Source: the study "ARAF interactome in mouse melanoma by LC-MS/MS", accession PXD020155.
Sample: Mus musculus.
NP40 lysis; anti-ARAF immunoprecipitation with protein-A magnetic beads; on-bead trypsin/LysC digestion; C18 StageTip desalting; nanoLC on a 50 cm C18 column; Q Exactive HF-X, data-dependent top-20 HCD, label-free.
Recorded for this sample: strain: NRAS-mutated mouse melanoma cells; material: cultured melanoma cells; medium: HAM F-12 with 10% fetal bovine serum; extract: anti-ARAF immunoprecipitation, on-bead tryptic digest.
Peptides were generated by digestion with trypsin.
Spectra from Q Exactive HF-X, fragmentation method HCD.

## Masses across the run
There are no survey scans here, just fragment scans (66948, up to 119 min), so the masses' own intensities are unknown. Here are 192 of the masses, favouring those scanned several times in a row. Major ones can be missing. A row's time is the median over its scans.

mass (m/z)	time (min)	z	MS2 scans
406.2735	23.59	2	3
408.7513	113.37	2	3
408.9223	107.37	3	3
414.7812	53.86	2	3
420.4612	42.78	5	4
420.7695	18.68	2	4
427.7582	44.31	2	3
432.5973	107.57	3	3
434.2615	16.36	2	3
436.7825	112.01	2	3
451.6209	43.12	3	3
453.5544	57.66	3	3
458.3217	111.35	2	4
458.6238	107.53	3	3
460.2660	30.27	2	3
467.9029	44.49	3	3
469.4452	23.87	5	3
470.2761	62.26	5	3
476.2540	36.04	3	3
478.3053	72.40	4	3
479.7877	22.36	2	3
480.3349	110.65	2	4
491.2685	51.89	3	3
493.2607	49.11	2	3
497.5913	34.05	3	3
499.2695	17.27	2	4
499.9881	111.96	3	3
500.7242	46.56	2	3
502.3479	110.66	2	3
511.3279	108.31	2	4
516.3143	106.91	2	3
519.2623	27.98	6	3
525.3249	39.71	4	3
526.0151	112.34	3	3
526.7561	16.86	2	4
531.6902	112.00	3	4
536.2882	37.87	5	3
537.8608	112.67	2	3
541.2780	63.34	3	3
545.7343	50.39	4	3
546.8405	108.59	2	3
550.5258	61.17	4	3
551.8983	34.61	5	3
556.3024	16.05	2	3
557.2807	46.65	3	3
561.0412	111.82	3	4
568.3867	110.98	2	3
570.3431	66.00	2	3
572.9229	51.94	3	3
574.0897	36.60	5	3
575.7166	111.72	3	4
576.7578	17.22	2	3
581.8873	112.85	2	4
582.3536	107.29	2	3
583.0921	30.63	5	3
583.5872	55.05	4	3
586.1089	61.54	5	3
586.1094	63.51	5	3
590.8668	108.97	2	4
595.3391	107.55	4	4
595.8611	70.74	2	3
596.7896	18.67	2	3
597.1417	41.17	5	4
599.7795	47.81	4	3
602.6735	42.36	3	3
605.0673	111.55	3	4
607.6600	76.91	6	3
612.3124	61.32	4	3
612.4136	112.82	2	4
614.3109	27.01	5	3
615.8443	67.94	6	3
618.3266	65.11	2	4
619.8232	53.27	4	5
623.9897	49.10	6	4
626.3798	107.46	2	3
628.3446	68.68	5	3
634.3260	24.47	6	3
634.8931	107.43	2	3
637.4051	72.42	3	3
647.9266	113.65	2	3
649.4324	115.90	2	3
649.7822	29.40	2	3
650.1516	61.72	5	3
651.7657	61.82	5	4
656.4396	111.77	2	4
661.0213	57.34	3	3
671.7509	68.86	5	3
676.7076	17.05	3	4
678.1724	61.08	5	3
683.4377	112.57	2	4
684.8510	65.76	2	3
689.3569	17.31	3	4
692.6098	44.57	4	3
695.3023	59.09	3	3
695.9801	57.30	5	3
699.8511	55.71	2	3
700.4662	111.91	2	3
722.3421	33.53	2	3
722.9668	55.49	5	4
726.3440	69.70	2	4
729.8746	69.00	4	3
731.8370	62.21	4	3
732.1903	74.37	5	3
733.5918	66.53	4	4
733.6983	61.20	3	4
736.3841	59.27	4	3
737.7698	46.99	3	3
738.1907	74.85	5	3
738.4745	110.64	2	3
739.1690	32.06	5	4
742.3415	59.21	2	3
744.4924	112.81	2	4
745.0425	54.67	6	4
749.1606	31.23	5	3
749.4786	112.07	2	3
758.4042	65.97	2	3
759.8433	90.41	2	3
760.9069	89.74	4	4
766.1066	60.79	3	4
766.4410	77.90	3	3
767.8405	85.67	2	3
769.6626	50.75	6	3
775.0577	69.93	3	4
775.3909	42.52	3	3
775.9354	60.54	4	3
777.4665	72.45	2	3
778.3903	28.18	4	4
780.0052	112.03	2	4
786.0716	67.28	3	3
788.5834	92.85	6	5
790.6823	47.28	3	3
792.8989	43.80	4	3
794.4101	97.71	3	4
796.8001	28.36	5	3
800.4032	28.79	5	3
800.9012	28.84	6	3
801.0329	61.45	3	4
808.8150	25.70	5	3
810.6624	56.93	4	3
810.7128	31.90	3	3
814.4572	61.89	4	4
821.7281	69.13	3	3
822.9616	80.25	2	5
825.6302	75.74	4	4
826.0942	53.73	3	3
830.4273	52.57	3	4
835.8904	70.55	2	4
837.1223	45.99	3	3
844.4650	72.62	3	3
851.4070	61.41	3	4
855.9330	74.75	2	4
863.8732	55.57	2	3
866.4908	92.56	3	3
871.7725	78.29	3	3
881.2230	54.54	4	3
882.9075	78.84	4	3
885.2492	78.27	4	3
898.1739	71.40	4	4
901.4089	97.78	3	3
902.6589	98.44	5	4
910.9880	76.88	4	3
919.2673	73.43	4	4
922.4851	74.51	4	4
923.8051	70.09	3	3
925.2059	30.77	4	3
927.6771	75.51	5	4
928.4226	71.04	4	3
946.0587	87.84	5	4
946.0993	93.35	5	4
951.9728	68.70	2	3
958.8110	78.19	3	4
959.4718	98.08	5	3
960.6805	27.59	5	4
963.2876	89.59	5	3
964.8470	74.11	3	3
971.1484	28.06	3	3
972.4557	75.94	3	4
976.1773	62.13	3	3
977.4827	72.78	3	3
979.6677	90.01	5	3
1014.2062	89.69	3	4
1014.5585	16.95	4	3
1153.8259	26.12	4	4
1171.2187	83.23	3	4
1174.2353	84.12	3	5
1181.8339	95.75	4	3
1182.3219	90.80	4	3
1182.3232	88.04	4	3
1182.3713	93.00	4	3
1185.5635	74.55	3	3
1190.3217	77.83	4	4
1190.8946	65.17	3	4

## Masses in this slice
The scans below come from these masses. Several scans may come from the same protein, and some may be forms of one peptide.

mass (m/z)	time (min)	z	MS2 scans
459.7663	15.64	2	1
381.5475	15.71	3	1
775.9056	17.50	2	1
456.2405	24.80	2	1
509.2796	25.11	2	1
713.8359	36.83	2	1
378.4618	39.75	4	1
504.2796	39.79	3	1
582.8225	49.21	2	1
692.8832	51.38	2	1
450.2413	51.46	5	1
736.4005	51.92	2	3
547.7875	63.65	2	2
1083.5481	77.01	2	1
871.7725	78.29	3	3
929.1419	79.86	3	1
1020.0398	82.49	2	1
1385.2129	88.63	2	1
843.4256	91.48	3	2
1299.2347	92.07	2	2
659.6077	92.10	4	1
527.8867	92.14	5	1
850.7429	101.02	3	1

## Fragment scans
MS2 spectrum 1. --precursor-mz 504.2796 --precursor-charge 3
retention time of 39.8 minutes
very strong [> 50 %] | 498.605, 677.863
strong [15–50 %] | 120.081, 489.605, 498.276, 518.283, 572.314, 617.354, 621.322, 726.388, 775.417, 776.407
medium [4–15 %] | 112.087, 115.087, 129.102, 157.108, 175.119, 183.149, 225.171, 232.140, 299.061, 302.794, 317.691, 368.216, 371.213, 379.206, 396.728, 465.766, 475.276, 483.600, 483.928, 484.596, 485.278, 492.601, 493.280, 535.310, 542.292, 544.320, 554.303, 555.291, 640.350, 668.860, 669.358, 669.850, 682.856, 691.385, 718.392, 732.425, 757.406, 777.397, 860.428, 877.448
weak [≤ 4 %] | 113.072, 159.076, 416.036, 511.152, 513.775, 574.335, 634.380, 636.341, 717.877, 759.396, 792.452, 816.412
Assignment: RIGTGSFGTVFRGR
Match confidence: very strong
From: Serine/threonine-protein kinase A-Raf (Araf, P04627)
Fragment matches:
112.087: R-NH3 immonium
120.081: F immonium
157.108: y1-H2O
159.076: int GT
175.119: y1
232.140: y2
317.691: y5(2+)
368.216: y6(2+)
371.213: y3-NH3
396.728: y7(2+)
485.278: b5
498.276: p-H2O(3+)
498.605: p-NH3(3+)
513.775: y9(2+)
518.283: y4-NH3
535.310: y4
542.292: y10(2+)
544.320: a6
554.303: b6-H2O
555.291: b6-NH3
572.314: b6
617.354: y5-NH3
621.322: y12(2+)
634.380: y5
640.350: b12(2+)
668.860: b13(2+)
669.358: y13-NH3(2+)
677.863: y13(2+)
718.392: y6-NH3
775.417: y7-NH3
776.407: b8
792.452: y7
860.428: b9-NH3
877.448: b9

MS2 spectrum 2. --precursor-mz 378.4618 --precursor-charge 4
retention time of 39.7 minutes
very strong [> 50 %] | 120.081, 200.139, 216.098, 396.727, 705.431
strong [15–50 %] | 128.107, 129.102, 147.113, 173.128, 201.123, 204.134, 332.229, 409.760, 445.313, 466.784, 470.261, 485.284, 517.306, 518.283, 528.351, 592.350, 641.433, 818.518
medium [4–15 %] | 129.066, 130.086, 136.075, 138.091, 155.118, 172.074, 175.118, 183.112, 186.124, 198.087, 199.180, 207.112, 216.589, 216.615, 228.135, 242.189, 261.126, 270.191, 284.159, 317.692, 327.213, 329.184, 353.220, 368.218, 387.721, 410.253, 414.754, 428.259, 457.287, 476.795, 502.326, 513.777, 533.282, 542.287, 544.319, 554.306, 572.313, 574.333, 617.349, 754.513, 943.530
Same neutral mass as scan 1, at another charge and at about the same time. Recurring here: scan 1's b5, b6, y1, y5(2+), y6(2+), y7(2+), y9(2+) and y10(2+).
Assignment: RIGTGSFGTVFRGR
Match confidence: very strong
From: Serine/threonine-protein kinase A-Raf (Araf, P04627)
Fragment matches:
120.081: F immonium
130.086: y3(3+)
175.118: y1
198.087: int GTG-H2O
216.098: int GTG
270.191: b2
317.692: y5(2+)
327.213: b3
329.184: int IGTG
368.218: y6(2+)
387.721: y7-H2O(2+)
396.727: y7(2+)
410.253: b4-H2O
428.259: b4
457.287: a5
470.261: y8(2+)
485.284: b5
513.777: y9(2+)
518.283: y4-NH3
533.282: y10-H2O(2+)
542.287: y10(2+)
544.319: a6
554.306: b6-H2O
572.313: b6
617.349: y5-NH3
Likely co-fragmented peptide: VTNILM[Oxidation]LKGK/3 at m/z 378.23, with y1 147.113, b2 201.123, y2 204.134, y3 332.229, y4 445.313, y5 592.350, y6 705.431, y7 818.518

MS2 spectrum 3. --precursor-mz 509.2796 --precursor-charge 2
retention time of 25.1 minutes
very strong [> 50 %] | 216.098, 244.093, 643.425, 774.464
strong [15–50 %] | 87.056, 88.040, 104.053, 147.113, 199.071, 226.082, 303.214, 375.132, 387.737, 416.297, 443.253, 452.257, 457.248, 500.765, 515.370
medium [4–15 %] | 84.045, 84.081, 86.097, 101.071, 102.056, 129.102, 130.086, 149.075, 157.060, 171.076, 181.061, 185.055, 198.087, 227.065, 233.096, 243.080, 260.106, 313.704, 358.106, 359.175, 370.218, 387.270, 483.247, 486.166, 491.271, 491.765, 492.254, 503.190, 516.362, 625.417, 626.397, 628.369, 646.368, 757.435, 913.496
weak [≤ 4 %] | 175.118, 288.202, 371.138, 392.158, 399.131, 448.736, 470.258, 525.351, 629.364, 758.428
Assignment: NEMQVLRK
Match confidence: very strong
From: Serine/threonine-protein kinase A-Raf (Araf, P04627)
Fragment matches:
84.045: E-H2O immonium
84.081: K-NH3 immonium
86.097: L/I immonium
87.056: a1
101.071: Q immonium
102.056: E immonium
104.053: M immonium
129.102: y1-H2O
130.086: y1-NH3
147.113: y1
216.098: a2
226.082: b2-H2O
227.065: b2-NH3
244.093: b2
260.106: int MQ
303.214: y2
313.704: y5-NH3(2+)
358.106: b3-NH3
359.175: int MQV
375.132: b3
387.737: y6(2+)
416.297: y3
443.253: y7-H2O(2+)
452.257: y7(2+)
486.166: b4-NH3
500.765: p-NH3(2+)
503.190: b4
515.370: y4
626.397: y5-NH3
643.425: y5
757.435: y6-NH3
774.464: y6

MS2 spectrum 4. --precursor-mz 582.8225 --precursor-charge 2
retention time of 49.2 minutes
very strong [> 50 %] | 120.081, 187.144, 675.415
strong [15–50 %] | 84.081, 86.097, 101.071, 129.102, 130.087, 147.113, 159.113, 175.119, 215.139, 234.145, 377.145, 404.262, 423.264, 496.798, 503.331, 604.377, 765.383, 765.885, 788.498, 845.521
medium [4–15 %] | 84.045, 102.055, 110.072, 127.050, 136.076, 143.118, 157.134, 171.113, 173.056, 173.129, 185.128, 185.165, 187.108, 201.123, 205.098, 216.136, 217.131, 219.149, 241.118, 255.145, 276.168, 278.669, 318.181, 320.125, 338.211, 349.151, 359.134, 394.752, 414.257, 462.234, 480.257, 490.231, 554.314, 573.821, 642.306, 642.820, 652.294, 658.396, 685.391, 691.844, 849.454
Assignment: GDFGLATVKTR
Match confidence: very strong
From: Serine/threonine-protein kinase A-Raf (Araf, P04627)
Fragment matches:
84.081: K-NH3 immonium
86.097: L/I immonium
120.081: F immonium
143.118: int GL-CO
157.134: int LA-CO
171.113: int GL
173.056: b2
173.129: int TV-CO
175.119: y1
185.128: int LA
201.123: int TV
205.098: int FG
276.168: y2
318.181: int FGL
320.125: b3
338.211: y6(2+)
349.151: a4
359.134: b4-H2O
377.145: b4
394.752: y7(2+)
404.262: y3
414.257: y8-H2O(2+)
423.264: y8(2+)
462.234: a5
490.231: b5
496.798: y9(2+)
503.331: y4
554.314: y10(2+)
573.821: p-H2O(2+)
604.377: y5
675.415: y6
788.498: y7
845.521: y8

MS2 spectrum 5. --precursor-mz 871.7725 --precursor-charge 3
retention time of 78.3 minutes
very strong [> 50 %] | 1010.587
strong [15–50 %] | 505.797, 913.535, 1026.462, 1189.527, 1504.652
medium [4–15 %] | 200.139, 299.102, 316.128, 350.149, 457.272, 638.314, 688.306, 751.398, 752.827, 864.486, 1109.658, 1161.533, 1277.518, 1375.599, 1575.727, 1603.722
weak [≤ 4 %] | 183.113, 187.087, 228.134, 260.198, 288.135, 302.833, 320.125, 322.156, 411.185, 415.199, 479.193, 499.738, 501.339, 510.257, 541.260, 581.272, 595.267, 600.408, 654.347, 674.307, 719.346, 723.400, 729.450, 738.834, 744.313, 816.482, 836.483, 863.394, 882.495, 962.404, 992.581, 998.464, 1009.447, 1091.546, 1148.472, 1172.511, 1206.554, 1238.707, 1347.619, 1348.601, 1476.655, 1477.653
Assignment: NLGYRDSGYYWEVPPSEVQLLK
Match confidence: very strong
From: Serine/threonine-protein kinase A-Raf (Araf, P04627)
Fragment matches:
200.139: a2
228.134: b2
260.198: y2
288.135: int WE-CO
316.128: int WE
322.156: int YW-CO
350.149: int YW
411.185: int PPSE
415.199: int WEV
457.272: y8(2+)
479.193: int YWE
501.339: y4
505.797: y9(2+)
510.257: int PPSEV
541.260: int PSEVQ
595.267: b10(2+)
600.408: y5
638.314: int PPSEVQ
654.347: int PSEVQL
688.306: b11(2+)
719.346: b6
729.450: y6
744.313: b12-NH3(2+)
752.827: b12(2+)
816.482: y7
863.394: b8
913.535: y8
992.581: y9-H2O
998.464: a9
1010.587: y9
1026.462: b9
1109.658: y10
1161.533: a10
1189.527: b10
1238.707: y11
1347.619: a11
1375.599: b11
1476.655: a12
1477.653: a12+i
1504.652: b12
1575.727: a13
1603.722: b13

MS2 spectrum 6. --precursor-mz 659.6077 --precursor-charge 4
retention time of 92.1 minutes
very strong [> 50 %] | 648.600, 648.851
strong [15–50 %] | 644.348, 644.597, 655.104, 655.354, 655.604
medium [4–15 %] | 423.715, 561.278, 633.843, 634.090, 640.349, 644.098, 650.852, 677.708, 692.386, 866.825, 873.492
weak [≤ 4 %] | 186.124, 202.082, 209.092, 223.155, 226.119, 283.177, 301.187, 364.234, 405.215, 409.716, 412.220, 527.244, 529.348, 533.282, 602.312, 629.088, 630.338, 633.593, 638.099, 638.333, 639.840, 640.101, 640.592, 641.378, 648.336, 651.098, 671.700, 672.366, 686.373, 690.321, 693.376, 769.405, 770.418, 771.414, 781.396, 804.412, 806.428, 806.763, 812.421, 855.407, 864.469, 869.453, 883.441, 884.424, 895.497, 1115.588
Assignment: FQREERPLFPQILATIELLQR, carrying a potassium ion in place of a proton (+37.956 Da) at an undetermined site
Match confidence: very weak
From: Serine/threonine-protein kinase A-Raf (Araf, P04627), if the peptide is right
Fragment matches:
405.215: y6(2+)
423.715: b6(2+)
529.348: y4
533.282: a4
561.278: b4
602.312: b9(2+)
650.852: b10(2+)
655.104: p-H2O(4+)
655.354: p-NH3(4+)
655.604: p-NH3(4+)+i
690.321: b5
692.386: y17(3+)
771.414: b12(2+)
895.497: y15(2+)

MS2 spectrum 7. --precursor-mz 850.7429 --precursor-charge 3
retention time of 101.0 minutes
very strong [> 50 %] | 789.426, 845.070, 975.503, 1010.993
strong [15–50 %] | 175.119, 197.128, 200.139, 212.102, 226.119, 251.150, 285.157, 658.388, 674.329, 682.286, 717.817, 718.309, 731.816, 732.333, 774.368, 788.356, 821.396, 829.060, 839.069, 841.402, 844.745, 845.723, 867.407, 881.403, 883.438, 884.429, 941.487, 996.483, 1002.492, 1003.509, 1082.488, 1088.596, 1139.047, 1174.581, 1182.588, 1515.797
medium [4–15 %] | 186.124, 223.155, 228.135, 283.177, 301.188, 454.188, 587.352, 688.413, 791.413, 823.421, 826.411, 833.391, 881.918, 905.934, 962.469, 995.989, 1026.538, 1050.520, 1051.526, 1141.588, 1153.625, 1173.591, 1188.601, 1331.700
Assignment: WSGAQPLEQPSGSVLWMAAEVIR plus a calcium ion in place of two protons (+37.947 Da), site not determined
Match confidence: strong
From: Serine/threonine-protein kinase A-Raf (Araf, P04627)
Fragment matches:
175.119: y1
587.352: y5
658.388: y6
789.426: y7
844.745: p-H2O(3+)
845.070: p-NH3(3+)
905.934: y16(2+)
962.469: y17(2+)
975.503: y8
1002.492: y18-NH3(2+)
1010.993: y18(2+)
1088.596: y9
1139.047: y21(2+)
1182.588: y22(2+)
1331.700: y12
1515.797: y14

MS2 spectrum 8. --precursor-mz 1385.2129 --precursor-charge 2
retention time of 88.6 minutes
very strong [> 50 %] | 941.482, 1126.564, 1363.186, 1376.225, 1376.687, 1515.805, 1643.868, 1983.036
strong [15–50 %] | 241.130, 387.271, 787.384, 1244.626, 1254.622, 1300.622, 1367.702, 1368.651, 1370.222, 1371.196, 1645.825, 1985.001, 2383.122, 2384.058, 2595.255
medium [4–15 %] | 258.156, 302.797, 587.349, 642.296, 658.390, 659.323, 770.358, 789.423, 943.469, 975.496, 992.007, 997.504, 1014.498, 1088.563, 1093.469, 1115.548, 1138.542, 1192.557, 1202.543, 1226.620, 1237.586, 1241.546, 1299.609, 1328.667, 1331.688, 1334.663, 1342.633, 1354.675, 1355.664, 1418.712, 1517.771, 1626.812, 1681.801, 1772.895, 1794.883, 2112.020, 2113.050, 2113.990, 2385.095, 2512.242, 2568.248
Against scan 7, the neutral mass is about 219.20 Da heavier. Shared peaks include that scan's y5, y6, y7, y8, y12 and y14.
Assignment: TRWSGAQPLEQPSGSVLWMAAEVIR
Match confidence: very strong
From: Serine/threonine-protein kinase A-Raf (Araf, P04627)
Fragment matches:
241.130: b2-NH3
258.156: b2
387.271: y3
587.349: y5
642.296: b6-NH3
658.390: y6
659.323: b6
770.358: b7-NH3
787.384: b7
789.423: y7
975.496: y8
992.007: y18(2+)
997.504: b9
1126.564: b10
1226.620: a11
1237.586: b11-NH3
1254.622: b11
1331.688: y12
1334.663: y24(2+)
1376.225: p-H2O(2+)
1376.687: p-NH3(2+)
1418.712: y13
1515.805: y14
1626.812: y15-NH3
1643.868: y15
1681.801: b16
1772.895: y16
1794.883: b17
1983.036: y18
2112.020: b19
2383.122: b22
2512.242: y23
2595.255: b24

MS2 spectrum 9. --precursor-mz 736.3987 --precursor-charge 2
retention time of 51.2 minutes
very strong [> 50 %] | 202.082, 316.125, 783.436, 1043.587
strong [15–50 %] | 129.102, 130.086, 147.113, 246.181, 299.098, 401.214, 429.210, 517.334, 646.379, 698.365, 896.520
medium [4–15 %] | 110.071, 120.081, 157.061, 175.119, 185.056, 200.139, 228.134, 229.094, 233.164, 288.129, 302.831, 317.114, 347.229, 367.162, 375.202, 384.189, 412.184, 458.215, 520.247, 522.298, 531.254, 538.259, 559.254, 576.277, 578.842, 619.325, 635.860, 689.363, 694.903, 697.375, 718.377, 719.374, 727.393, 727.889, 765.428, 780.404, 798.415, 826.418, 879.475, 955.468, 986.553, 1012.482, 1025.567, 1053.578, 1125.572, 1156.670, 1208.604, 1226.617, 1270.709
Assignment: SNNIFLHEGLTVK
Match confidence: very strong
From: Serine/threonine-protein kinase A-Raf (Araf, P04627) (or a close relative)
Fragment matches:
110.071: H immonium
120.081: F immonium
129.102: y1-H2O
130.086: y1-NH3
147.113: y1
185.056: b2-NH3
200.139: int NI-CO
202.082: b2
228.134: int NI
229.094: int NN
246.181: y2
288.129: a3
299.098: b3-NH3
316.125: b3
347.229: y3
375.202: int NIF
401.214: a4
412.184: b4-NH3
429.210: b4
517.334: y5
522.298: y9(2+)
559.254: b5-NH3
576.277: b5
578.842: y10(2+)
635.860: y11(2+)
646.379: y6
689.363: b6
727.393: p-H2O(2+)
727.889: p-NH3(2+)
765.428: y7-H2O
783.436: y7
826.418: b7
896.520: y8
955.468: b8
1012.482: b9
1043.587: y9
1125.572: b10
1156.670: y10
1208.604: b11-H2O
1226.617: b11
1270.709: y11

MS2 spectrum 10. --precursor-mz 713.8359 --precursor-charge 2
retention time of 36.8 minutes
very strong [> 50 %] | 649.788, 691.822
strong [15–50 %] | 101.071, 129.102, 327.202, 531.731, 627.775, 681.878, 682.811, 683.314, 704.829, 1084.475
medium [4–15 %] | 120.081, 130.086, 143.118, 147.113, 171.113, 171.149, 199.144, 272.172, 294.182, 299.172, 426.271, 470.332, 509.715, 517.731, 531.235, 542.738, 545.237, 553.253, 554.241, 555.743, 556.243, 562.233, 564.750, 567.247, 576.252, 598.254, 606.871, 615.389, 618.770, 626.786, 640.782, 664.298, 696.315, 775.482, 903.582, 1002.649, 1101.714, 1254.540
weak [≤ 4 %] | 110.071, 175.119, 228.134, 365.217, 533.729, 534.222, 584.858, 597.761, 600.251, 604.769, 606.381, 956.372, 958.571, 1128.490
Assignment: VAQPTAEQAQAFK with a calcium ion in place of two protons (+37.947 Da); the site is not settled
Match confidence: moderate
From: Serine/threonine-protein kinase A-Raf (Araf, P04627), if the peptide is right
Fragment matches:
101.071: Q immonium
120.081: F immonium
129.102: y1-H2O
130.086: y1-NH3
143.118: a2
147.113: y1
171.113: b2
294.182: y2
299.172: b3
365.217: y3
555.743: y10-H2O(2+)
556.243: y10-NH3(2+)
564.750: y10(2+)
664.298: y12(2+)
704.829: p-H2O(2+)
1128.490: y10

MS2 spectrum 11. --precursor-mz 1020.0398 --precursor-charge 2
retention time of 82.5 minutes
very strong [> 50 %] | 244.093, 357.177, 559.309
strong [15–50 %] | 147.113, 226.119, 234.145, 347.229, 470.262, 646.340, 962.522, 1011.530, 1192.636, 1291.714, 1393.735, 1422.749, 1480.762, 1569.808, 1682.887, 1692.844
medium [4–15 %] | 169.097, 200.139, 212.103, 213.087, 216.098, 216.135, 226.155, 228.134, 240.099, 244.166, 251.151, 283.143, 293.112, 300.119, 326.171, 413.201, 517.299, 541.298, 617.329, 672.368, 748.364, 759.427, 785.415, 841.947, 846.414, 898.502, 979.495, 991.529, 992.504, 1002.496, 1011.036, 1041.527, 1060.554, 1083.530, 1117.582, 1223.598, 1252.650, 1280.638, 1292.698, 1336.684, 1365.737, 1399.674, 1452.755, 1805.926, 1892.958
Assignment: DQIIFMVGRGYLSPDLSK
Match confidence: very strong
From: Serine/threonine-protein kinase A-Raf (Araf, P04627) (or a close relative)
Fragment matches:
147.113: y1
213.087: int PD
216.098: a2
216.135: y2-H2O
234.145: y2
244.093: b2
300.119: int SPD
326.171: int PDL
347.229: y3
357.177: b3
413.201: int LSPD
470.262: b4
541.298: y5-H2O
559.309: y5
617.329: b5
646.340: y6
748.364: b6
759.427: y7
785.415: y14(2+)
841.947: y15(2+)
898.502: y16(2+)
962.522: y17(2+)
1011.036: p-H2O(2+)
1011.530: p-NH3(2+)
1060.554: b9
1117.582: b10
1192.636: y11
1252.650: a11
1280.638: b11
1365.737: a12
1393.735: b12
1422.749: y13
1480.762: b13
1569.808: y14
1682.887: y15
1692.844: b15
1805.926: b16
1892.958: b17

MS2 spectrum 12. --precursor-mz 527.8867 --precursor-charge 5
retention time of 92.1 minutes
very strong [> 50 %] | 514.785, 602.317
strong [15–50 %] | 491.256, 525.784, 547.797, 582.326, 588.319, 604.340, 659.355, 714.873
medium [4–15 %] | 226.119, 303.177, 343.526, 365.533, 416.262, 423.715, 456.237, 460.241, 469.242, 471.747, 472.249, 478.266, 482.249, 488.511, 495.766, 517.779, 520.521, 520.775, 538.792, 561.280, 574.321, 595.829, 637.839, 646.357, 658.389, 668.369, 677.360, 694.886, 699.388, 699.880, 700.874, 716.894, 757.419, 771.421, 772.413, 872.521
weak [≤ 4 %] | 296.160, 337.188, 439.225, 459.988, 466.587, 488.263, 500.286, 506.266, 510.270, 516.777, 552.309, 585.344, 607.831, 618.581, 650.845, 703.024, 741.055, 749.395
Assignment: no confident match

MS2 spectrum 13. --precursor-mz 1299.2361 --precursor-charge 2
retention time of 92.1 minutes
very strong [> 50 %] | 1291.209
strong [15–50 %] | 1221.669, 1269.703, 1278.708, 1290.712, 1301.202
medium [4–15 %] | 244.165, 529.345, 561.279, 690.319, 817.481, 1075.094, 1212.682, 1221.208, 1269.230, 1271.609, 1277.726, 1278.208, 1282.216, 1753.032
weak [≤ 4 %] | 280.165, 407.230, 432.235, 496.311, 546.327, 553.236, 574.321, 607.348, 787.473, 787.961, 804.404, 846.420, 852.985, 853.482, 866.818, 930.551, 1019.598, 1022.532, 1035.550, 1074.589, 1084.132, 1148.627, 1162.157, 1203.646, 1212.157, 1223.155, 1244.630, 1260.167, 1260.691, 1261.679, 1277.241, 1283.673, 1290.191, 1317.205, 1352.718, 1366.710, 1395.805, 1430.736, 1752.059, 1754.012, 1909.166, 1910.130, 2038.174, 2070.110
Assignment: FQREERPLFPQILATIELLQR
Match confidence: strong
From: Serine/threonine-protein kinase A-Raf (Araf, P04627)
Fragment matches:
432.235: b3
529.345: y4
561.279: b4
690.319: b5
846.420: b6
1075.094: y18-NH3(2+)
1290.712: p-NH3(2+)
1291.209: p-NH3(2+)+i

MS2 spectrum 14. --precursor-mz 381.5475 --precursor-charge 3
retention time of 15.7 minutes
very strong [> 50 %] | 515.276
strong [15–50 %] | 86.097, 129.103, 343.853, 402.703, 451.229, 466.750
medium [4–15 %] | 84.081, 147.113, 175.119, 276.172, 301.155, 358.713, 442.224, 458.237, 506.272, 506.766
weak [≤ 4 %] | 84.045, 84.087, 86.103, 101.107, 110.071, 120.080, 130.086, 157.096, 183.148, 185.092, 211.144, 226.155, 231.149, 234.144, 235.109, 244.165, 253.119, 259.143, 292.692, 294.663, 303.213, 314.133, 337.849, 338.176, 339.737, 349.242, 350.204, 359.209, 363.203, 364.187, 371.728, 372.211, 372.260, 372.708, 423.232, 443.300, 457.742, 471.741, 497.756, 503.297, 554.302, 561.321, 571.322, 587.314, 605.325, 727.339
Assignment: LPSEQRERK
Match confidence: very strong
From: Serine/threonine-protein kinase A-Raf (Araf, P04627)
Fragment matches:
84.045: E-H2O immonium
84.081: K-NH3 immonium
86.097: L/I immonium
101.107: K immonium
129.103: y1-H2O
130.086: y1-NH3
147.113: y1
157.096: int PS-CO
183.148: a2
185.092: int PS
211.144: b2
303.213: y2
314.133: int PSE
343.853: y8(3+)
358.713: y5(2+)
423.232: y6(2+)
457.742: y7-H2O(2+)
458.237: y7-NH3(2+)
466.750: y7(2+)
506.272: y8-H2O(2+)
506.766: y8-NH3(2+)
515.276: y8(2+)
727.339: int PSEQRE

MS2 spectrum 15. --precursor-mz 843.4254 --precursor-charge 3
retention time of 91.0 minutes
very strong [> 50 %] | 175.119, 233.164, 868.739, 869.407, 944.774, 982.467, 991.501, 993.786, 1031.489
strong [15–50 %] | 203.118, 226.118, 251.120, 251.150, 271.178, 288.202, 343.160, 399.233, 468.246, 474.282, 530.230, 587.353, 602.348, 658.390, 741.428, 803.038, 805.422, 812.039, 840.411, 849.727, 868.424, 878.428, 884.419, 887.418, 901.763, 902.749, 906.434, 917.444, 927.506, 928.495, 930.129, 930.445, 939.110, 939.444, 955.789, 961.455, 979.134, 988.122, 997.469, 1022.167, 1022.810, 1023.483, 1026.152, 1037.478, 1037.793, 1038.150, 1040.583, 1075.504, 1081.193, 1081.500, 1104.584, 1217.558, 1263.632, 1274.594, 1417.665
Compared with scan 7, this peptide measures about 21.95 Da lighter. Shared peaks include scan 7's y1, y5 and y6.
Assignment: WSGAQPLEQPSGSVLWM[Oxidation]AAEVIR
Match confidence: strong
From: Serine/threonine-protein kinase A-Raf (Araf, P04627)
Fragment matches:
175.119: y1
271.178: y2-NH3
288.202: y2
468.246: int QPLE
530.230: b5
587.353: y5
658.390: y6
741.428: y7-CH4SO
805.422: y7
869.407: b8
927.506: y8-CH4SO
991.501: y8
997.469: b9
1040.583: y9-CH4SO
1104.584: y9

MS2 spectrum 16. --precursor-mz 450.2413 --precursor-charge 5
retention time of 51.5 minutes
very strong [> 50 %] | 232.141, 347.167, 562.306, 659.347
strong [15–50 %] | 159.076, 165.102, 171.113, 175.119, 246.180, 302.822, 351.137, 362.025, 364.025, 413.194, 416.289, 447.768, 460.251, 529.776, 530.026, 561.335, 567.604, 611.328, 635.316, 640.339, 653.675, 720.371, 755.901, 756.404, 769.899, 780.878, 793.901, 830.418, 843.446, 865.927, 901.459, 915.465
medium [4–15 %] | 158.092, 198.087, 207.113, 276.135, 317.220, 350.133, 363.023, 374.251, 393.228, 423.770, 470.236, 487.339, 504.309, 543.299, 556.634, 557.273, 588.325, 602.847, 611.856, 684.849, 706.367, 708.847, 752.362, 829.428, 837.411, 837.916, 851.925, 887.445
Assignment: IGTGSFGTVFRGRWHGDVAVK
Match confidence: very strong
From: Serine/threonine-protein kinase A-Raf (Araf, P04627)
Fragment matches:
171.113: b2
246.180: y2
317.220: y3
416.289: y4
543.299: y14(3+)
562.306: b11(2+)
588.325: y6
611.328: y16(3+)
640.339: y17(3+)
659.347: y18(3+)
830.418: b15(2+)

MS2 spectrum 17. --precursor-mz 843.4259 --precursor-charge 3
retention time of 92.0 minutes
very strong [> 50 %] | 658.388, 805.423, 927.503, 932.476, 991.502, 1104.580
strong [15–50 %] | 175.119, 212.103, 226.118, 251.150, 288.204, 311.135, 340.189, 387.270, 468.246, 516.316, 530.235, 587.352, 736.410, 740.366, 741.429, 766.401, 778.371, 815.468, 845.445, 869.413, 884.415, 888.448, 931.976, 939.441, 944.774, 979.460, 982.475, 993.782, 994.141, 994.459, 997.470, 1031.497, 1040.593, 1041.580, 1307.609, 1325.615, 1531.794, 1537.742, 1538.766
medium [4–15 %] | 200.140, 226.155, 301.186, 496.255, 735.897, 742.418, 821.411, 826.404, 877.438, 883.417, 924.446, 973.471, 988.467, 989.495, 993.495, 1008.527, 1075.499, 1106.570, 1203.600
The same precursor as scan 15. Shared peaks include that scan's b9, y1, y2, y5, y6, y7, y8 and y9.
Assignment: WSGAQPLEQPSGSVLWM[Oxidation]AAEVIR
Match confidence: very strong
From: Serine/threonine-protein kinase A-Raf (Araf, P04627)
Fragment matches:
175.119: y1
226.118: int QP
288.204: y2
387.270: y3
468.246: int QPLE
496.255: y8(2+)
516.316: y4
530.235: b5
587.352: y5
658.388: y6
740.366: b7
741.429: y7-CH4SO
766.401: y14(2+)
805.423: y7
869.413: b8
927.503: y8-CH4SO
979.460: b9-H2O
991.502: y8
997.470: b9
1040.593: y9-CH4SO
1104.580: y9
1307.609: b13-H2O
1325.615: b13
1531.794: y14

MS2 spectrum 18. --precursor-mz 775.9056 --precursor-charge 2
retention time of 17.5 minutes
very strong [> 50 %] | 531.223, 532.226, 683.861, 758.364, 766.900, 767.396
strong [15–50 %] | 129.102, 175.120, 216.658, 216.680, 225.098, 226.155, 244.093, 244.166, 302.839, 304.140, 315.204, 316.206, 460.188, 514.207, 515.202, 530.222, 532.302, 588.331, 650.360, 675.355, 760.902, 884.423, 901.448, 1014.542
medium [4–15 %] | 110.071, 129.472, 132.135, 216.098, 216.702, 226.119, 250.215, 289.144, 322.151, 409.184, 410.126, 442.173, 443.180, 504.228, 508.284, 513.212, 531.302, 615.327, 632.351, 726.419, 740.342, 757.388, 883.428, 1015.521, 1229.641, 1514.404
Assignment: SPHSKLPSEQRER
Match confidence: very strong
From: Serine/threonine-protein kinase A-Raf (Araf, P04627)
Fragment matches:
110.071: H immonium
175.120: y1
304.140: b3-H2O
322.151: b3
409.184: b4
588.331: y4
615.327: y10(2+)
632.351: b6-H2O
650.360: b6
675.355: y11-NH3(2+)
683.861: y11(2+)
766.900: p-H2O(2+)
767.396: p-NH3(2+)
883.428: y7-H2O
884.423: y7-NH3
901.448: y7
1014.542: y8
1229.641: y10

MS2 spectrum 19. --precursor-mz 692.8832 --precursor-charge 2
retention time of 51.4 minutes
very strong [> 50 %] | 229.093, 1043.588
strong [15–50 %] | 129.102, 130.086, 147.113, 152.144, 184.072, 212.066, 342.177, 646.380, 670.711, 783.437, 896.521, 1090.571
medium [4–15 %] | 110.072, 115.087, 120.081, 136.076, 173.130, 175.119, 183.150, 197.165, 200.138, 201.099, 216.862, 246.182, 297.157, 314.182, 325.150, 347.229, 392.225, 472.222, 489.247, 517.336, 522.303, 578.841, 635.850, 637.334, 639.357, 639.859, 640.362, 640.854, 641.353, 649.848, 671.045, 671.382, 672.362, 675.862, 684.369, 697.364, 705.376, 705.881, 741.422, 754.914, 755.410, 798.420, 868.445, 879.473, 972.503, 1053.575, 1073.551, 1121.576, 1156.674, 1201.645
Against scan 9, this peptide measures about 87.03 Da lighter. Recurring here: scan 9's y5, y6, y7, y8, y9, y9(2+), y10 and y10(2+). Shifted by that mass: that scan's b3 to 229.093 (b2 here), b4 to 342.177 (b3 here), b5 to 489.247 (b4 here).
Assignment: NNIFLHEGLTVK
Match confidence: very strong
From: Serine/threonine-protein kinase A-Raf (Araf, P04627) (or a close relative)
Fragment matches:
110.072: H immonium
120.081: F immonium
129.102: y1-H2O
130.086: y1-NH3
147.113: y1
201.099: a2
212.066: b2-NH3
229.093: b2
246.182: y2
314.182: a3
325.150: b3-NH3
342.177: b3
347.229: y3
392.225: y7(2+)
472.222: b4-NH3
489.247: b4
517.336: y5
522.303: y9(2+)
578.841: y10(2+)
646.380: y6
684.369: p-NH3(2+)
783.437: y7
896.521: y8
1043.588: y9
1121.576: b10-H2O
1156.674: y10

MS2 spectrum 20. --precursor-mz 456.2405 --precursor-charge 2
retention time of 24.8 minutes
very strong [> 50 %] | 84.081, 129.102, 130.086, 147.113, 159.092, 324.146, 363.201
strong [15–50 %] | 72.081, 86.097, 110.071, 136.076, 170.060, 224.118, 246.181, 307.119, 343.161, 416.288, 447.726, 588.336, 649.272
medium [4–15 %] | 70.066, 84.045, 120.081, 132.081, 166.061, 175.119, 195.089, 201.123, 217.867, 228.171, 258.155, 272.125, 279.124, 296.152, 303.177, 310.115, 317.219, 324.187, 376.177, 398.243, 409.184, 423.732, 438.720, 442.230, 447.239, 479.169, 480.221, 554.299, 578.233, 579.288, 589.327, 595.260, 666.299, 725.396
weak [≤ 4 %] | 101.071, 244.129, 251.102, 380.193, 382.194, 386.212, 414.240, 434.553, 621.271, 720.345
Relative to scan 16, the neutral mass is about 1335.70 Da lighter. Recurring here: scan 16's y2, y3, y4 and y6.
Assignment: WHGDVAVK
Match confidence: very strong
From: Serine/threonine-protein kinase A-Raf (Araf, P04627) (or a close relative)
Fragment matches:
72.081: V immonium
84.081: K-NH3 immonium
110.071: H immonium
129.102: y1-H2O
130.086: y1-NH3
147.113: y1
159.092: W immonium
195.089: int HG
228.171: y2-H2O
246.181: y2
272.125: int GDV
296.152: a2
310.115: int HGD
317.219: y3
324.146: b2
343.161: int GDVA
363.201: y7(2+)
409.184: int HGDV
416.288: y4
447.239: p-H2O(2+)
447.726: p-NH3(2+)
588.336: y6
595.260: b5
666.299: b6
725.396: y7

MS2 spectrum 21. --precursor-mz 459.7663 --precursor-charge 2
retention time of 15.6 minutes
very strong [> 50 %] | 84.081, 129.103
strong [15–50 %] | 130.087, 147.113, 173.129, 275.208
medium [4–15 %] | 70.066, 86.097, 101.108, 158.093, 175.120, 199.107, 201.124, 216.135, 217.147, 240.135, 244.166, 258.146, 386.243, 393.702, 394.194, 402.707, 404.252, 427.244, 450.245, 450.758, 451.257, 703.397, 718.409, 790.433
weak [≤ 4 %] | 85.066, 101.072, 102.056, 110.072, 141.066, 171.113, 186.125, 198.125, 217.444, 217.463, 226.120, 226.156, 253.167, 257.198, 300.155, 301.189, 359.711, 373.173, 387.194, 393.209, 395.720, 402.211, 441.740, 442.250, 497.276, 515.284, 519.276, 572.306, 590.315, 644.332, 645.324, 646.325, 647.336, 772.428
Assignment: KSLADEKK
Match confidence: very strong
From: Serine/threonine-protein kinase A-Raf (Araf, P04627)
Fragment matches:
84.081: K-NH3 immonium
86.097: L/I immonium
101.108: a1
102.056: E immonium
129.103: y1-H2O
130.087: y1-NH3
147.113: y1
198.125: b2-H2O
199.107: b2-NH3
216.135: b2
257.198: y2-H2O
258.146: b5(2+)
275.208: y2
300.155: int LAD
373.173: int DEK
386.243: y3-H2O
395.720: y7(2+)
404.252: y3
450.758: p-H2O(2+)
451.257: p-NH3(2+)
497.276: b5-H2O
515.284: b5
519.276: y4
572.306: y5-H2O
590.315: y5
644.332: b6
703.397: y6
772.428: b7
790.433: y7

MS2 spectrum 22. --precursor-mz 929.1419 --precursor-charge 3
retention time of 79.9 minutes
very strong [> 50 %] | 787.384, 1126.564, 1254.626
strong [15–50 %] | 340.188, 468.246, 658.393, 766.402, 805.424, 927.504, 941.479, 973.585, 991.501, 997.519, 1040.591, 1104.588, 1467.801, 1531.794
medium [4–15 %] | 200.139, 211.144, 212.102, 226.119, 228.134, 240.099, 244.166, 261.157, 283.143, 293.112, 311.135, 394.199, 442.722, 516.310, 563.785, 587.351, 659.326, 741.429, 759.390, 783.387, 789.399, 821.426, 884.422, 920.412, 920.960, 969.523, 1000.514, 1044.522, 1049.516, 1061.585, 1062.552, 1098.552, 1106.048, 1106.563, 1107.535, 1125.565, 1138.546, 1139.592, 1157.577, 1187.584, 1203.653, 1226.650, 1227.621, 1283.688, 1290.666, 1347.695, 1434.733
Relative to scan 8, this peptide measures about 15.99 Da heavier. Shared peaks include that scan's b6, b7, b9, b10, b11, y5 and y6. Moved by the same mass: that scan's y7 to 805.424, y8 to 991.501, y12 to 1347.695, y13 to 1434.733, y14 to 1531.794.
Assignment: TRWSGAQPLEQPSGSVLWM[Oxidation]AAEVIR
Match confidence: very strong
From: Serine/threonine-protein kinase A-Raf (Araf, P04627)
Fragment matches:
211.144: int PL
226.119: int QP
340.188: int PLE
394.199: b7(2+)
442.722: b8(2+)
468.246: int QPLE
516.310: y4
563.785: b10(2+)
587.351: y5
658.393: y6
659.326: b6
741.429: y7-CH4SO
759.390: a7
766.402: y14(2+)
787.384: b7
805.424: y7
821.426: y15-H2O(2+)
927.504: y8-CH4SO
969.523: a9
991.501: y8
997.519: b9
1040.591: y9-CH4SO
1104.588: y9
1126.564: b10
1203.653: y10
1254.626: b11
1347.695: y12
1434.733: y13
1467.801: y14-CH4SO
1531.794: y14

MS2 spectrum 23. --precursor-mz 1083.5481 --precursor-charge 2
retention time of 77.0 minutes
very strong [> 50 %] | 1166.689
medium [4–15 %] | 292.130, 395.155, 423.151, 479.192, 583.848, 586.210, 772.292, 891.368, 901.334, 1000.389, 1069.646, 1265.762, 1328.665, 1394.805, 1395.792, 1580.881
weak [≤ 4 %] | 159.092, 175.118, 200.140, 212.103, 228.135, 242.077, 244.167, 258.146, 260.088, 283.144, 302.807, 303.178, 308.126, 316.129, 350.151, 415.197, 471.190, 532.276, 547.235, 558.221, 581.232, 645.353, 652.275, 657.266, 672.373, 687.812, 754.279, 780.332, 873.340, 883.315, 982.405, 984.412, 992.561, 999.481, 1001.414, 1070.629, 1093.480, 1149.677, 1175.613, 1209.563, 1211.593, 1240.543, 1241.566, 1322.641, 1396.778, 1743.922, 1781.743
Assignment: DSGYYWEVPPSEVQLLKR
Match confidence: strong
From: Serine/threonine-protein kinase A-Raf (Araf, P04627)
Fragment matches:
159.092: W immonium
175.118: y1
200.140: int VQ-CO
228.135: int VQ
242.077: b3-H2O
260.088: b3
308.126: int SGY
316.129: int WE
350.151: int YW
395.155: a4
415.197: int WEV
423.151: b4
471.190: int SGYY
479.192: int YWE
558.221: a5
583.848: y10(2+)
586.210: b5
754.279: b6-H2O
772.292: b6
873.340: a7
883.315: b7-H2O
901.334: b7
982.405: b8-H2O
1000.389: b8
1069.646: y9
1149.677: y10-NH3
1166.689: y10
1265.762: y11
1394.805: y12
1580.881: y13
1743.922: y14

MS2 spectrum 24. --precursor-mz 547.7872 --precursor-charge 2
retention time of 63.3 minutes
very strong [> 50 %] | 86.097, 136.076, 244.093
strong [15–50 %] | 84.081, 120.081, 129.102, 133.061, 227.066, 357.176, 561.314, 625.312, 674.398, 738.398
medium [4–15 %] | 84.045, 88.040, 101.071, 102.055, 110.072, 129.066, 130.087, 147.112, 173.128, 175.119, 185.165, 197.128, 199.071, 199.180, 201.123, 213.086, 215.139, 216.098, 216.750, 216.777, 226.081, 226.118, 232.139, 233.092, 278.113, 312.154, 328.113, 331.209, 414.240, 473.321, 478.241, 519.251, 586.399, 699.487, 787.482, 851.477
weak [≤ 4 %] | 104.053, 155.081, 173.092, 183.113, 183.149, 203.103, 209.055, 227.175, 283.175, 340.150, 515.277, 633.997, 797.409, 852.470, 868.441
Against scan 11, the neutral mass is about 944.51 Da lighter. The peaks in common include scan 11's b2 and b3. Shifted by that mass: scan 11's y13 to 478.241 (y4 here), y14 to 625.312 (y5 here), y15 to 738.398 (y6 here).
Assignment: DQIIFM[Oxidation]VGR
Match confidence: very strong
From: Serine/threonine-protein kinase A-Raf (Araf, P04627) (or a close relative)
Fragment matches:
84.045: Q-NH3 immonium
86.097: L/I immonium
88.040: a1
101.071: Q immonium
104.053: M immonium
120.081: F immonium
175.119: y1
199.180: int II-CO
216.098: a2
226.081: b2-H2O
227.066: b2-NH3
227.175: int II
232.139: y2
244.093: b2
331.209: y3
340.150: b3-NH3
357.176: b3
478.241: y4
561.314: y5-CH4SO
625.312: y5
674.398: y6-CH4SO
738.398: y6
787.482: y7-CH4SO
851.477: y7

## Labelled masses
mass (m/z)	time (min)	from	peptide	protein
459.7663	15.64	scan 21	KSLADEKK	Araf
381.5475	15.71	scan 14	LPSEQRERK	Araf
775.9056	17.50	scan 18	SPHSKLPSEQRER	Araf
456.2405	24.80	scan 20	WHGDVAVK	Araf (or a close relative)
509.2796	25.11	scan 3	NEMQVLRK	Araf
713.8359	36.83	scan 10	VAQPTAEQAQAFK, carrying a calcium ion in place of two protons (+37.947 Da) at an undetermined site (uncertain)	Araf, if the peptide is right
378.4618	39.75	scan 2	RIGTGSFGTVFRGR	Araf
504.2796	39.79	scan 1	RIGTGSFGTVFRGR	Araf
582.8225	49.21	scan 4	GDFGLATVKTR	Araf
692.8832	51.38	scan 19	NNIFLHEGLTVK	Araf (or a close relative)
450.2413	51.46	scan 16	IGTGSFGTVFRGRWHGDVAVK	Araf
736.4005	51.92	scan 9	SNNIFLHEGLTVK	Araf (or a close relative)
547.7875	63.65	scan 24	DQIIFM[Oxidation]VGR	Araf (or a close relative)
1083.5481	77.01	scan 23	DSGYYWEVPPSEVQLLKR	Araf
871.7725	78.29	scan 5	NLGYRDSGYYWEVPPSEVQLLK	Araf
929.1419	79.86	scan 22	TRWSGAQPLEQPSGSVLWM[Oxidation]AAEVIR	Araf
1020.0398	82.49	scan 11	DQIIFMVGRGYLSPDLSK	Araf (or a close relative)
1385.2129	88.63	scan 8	TRWSGAQPLEQPSGSVLWMAAEVIR	Araf
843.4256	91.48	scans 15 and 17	WSGAQPLEQPSGSVLWM[Oxidation]AAEVIR	Araf
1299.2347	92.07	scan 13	FQREERPLFPQILATIELLQR	Araf
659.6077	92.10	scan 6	FQREERPLFPQILATIELLQR and a potassium ion in place of a proton (+37.956 Da), position not fixed by the fragments (only a guess)	Araf, if the peptide is right
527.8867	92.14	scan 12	unassigned	-
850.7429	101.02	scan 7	WSGAQPLEQPSGSVLWMAAEVIR with a calcium ion in place of two protons (+37.947 Da); the site is not settled	Araf

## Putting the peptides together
- Scans 1, 2, 3, 4, 5, 7, 8, 9, 11, 13, 14, 15, 16, 17, 18, 19, 20, 21, 22, 23 and 24: 17 peptides of Serine/threonine-protein kinase A-Raf (Araf, P04627). These scans cover residues 267-287, 291-334, 351-358, 430-442, 444-477, 514-531 and 550-570 of its 604 residues. 5 of the peptides could also come from a close relative. Scans 6 and 10 may belong here too.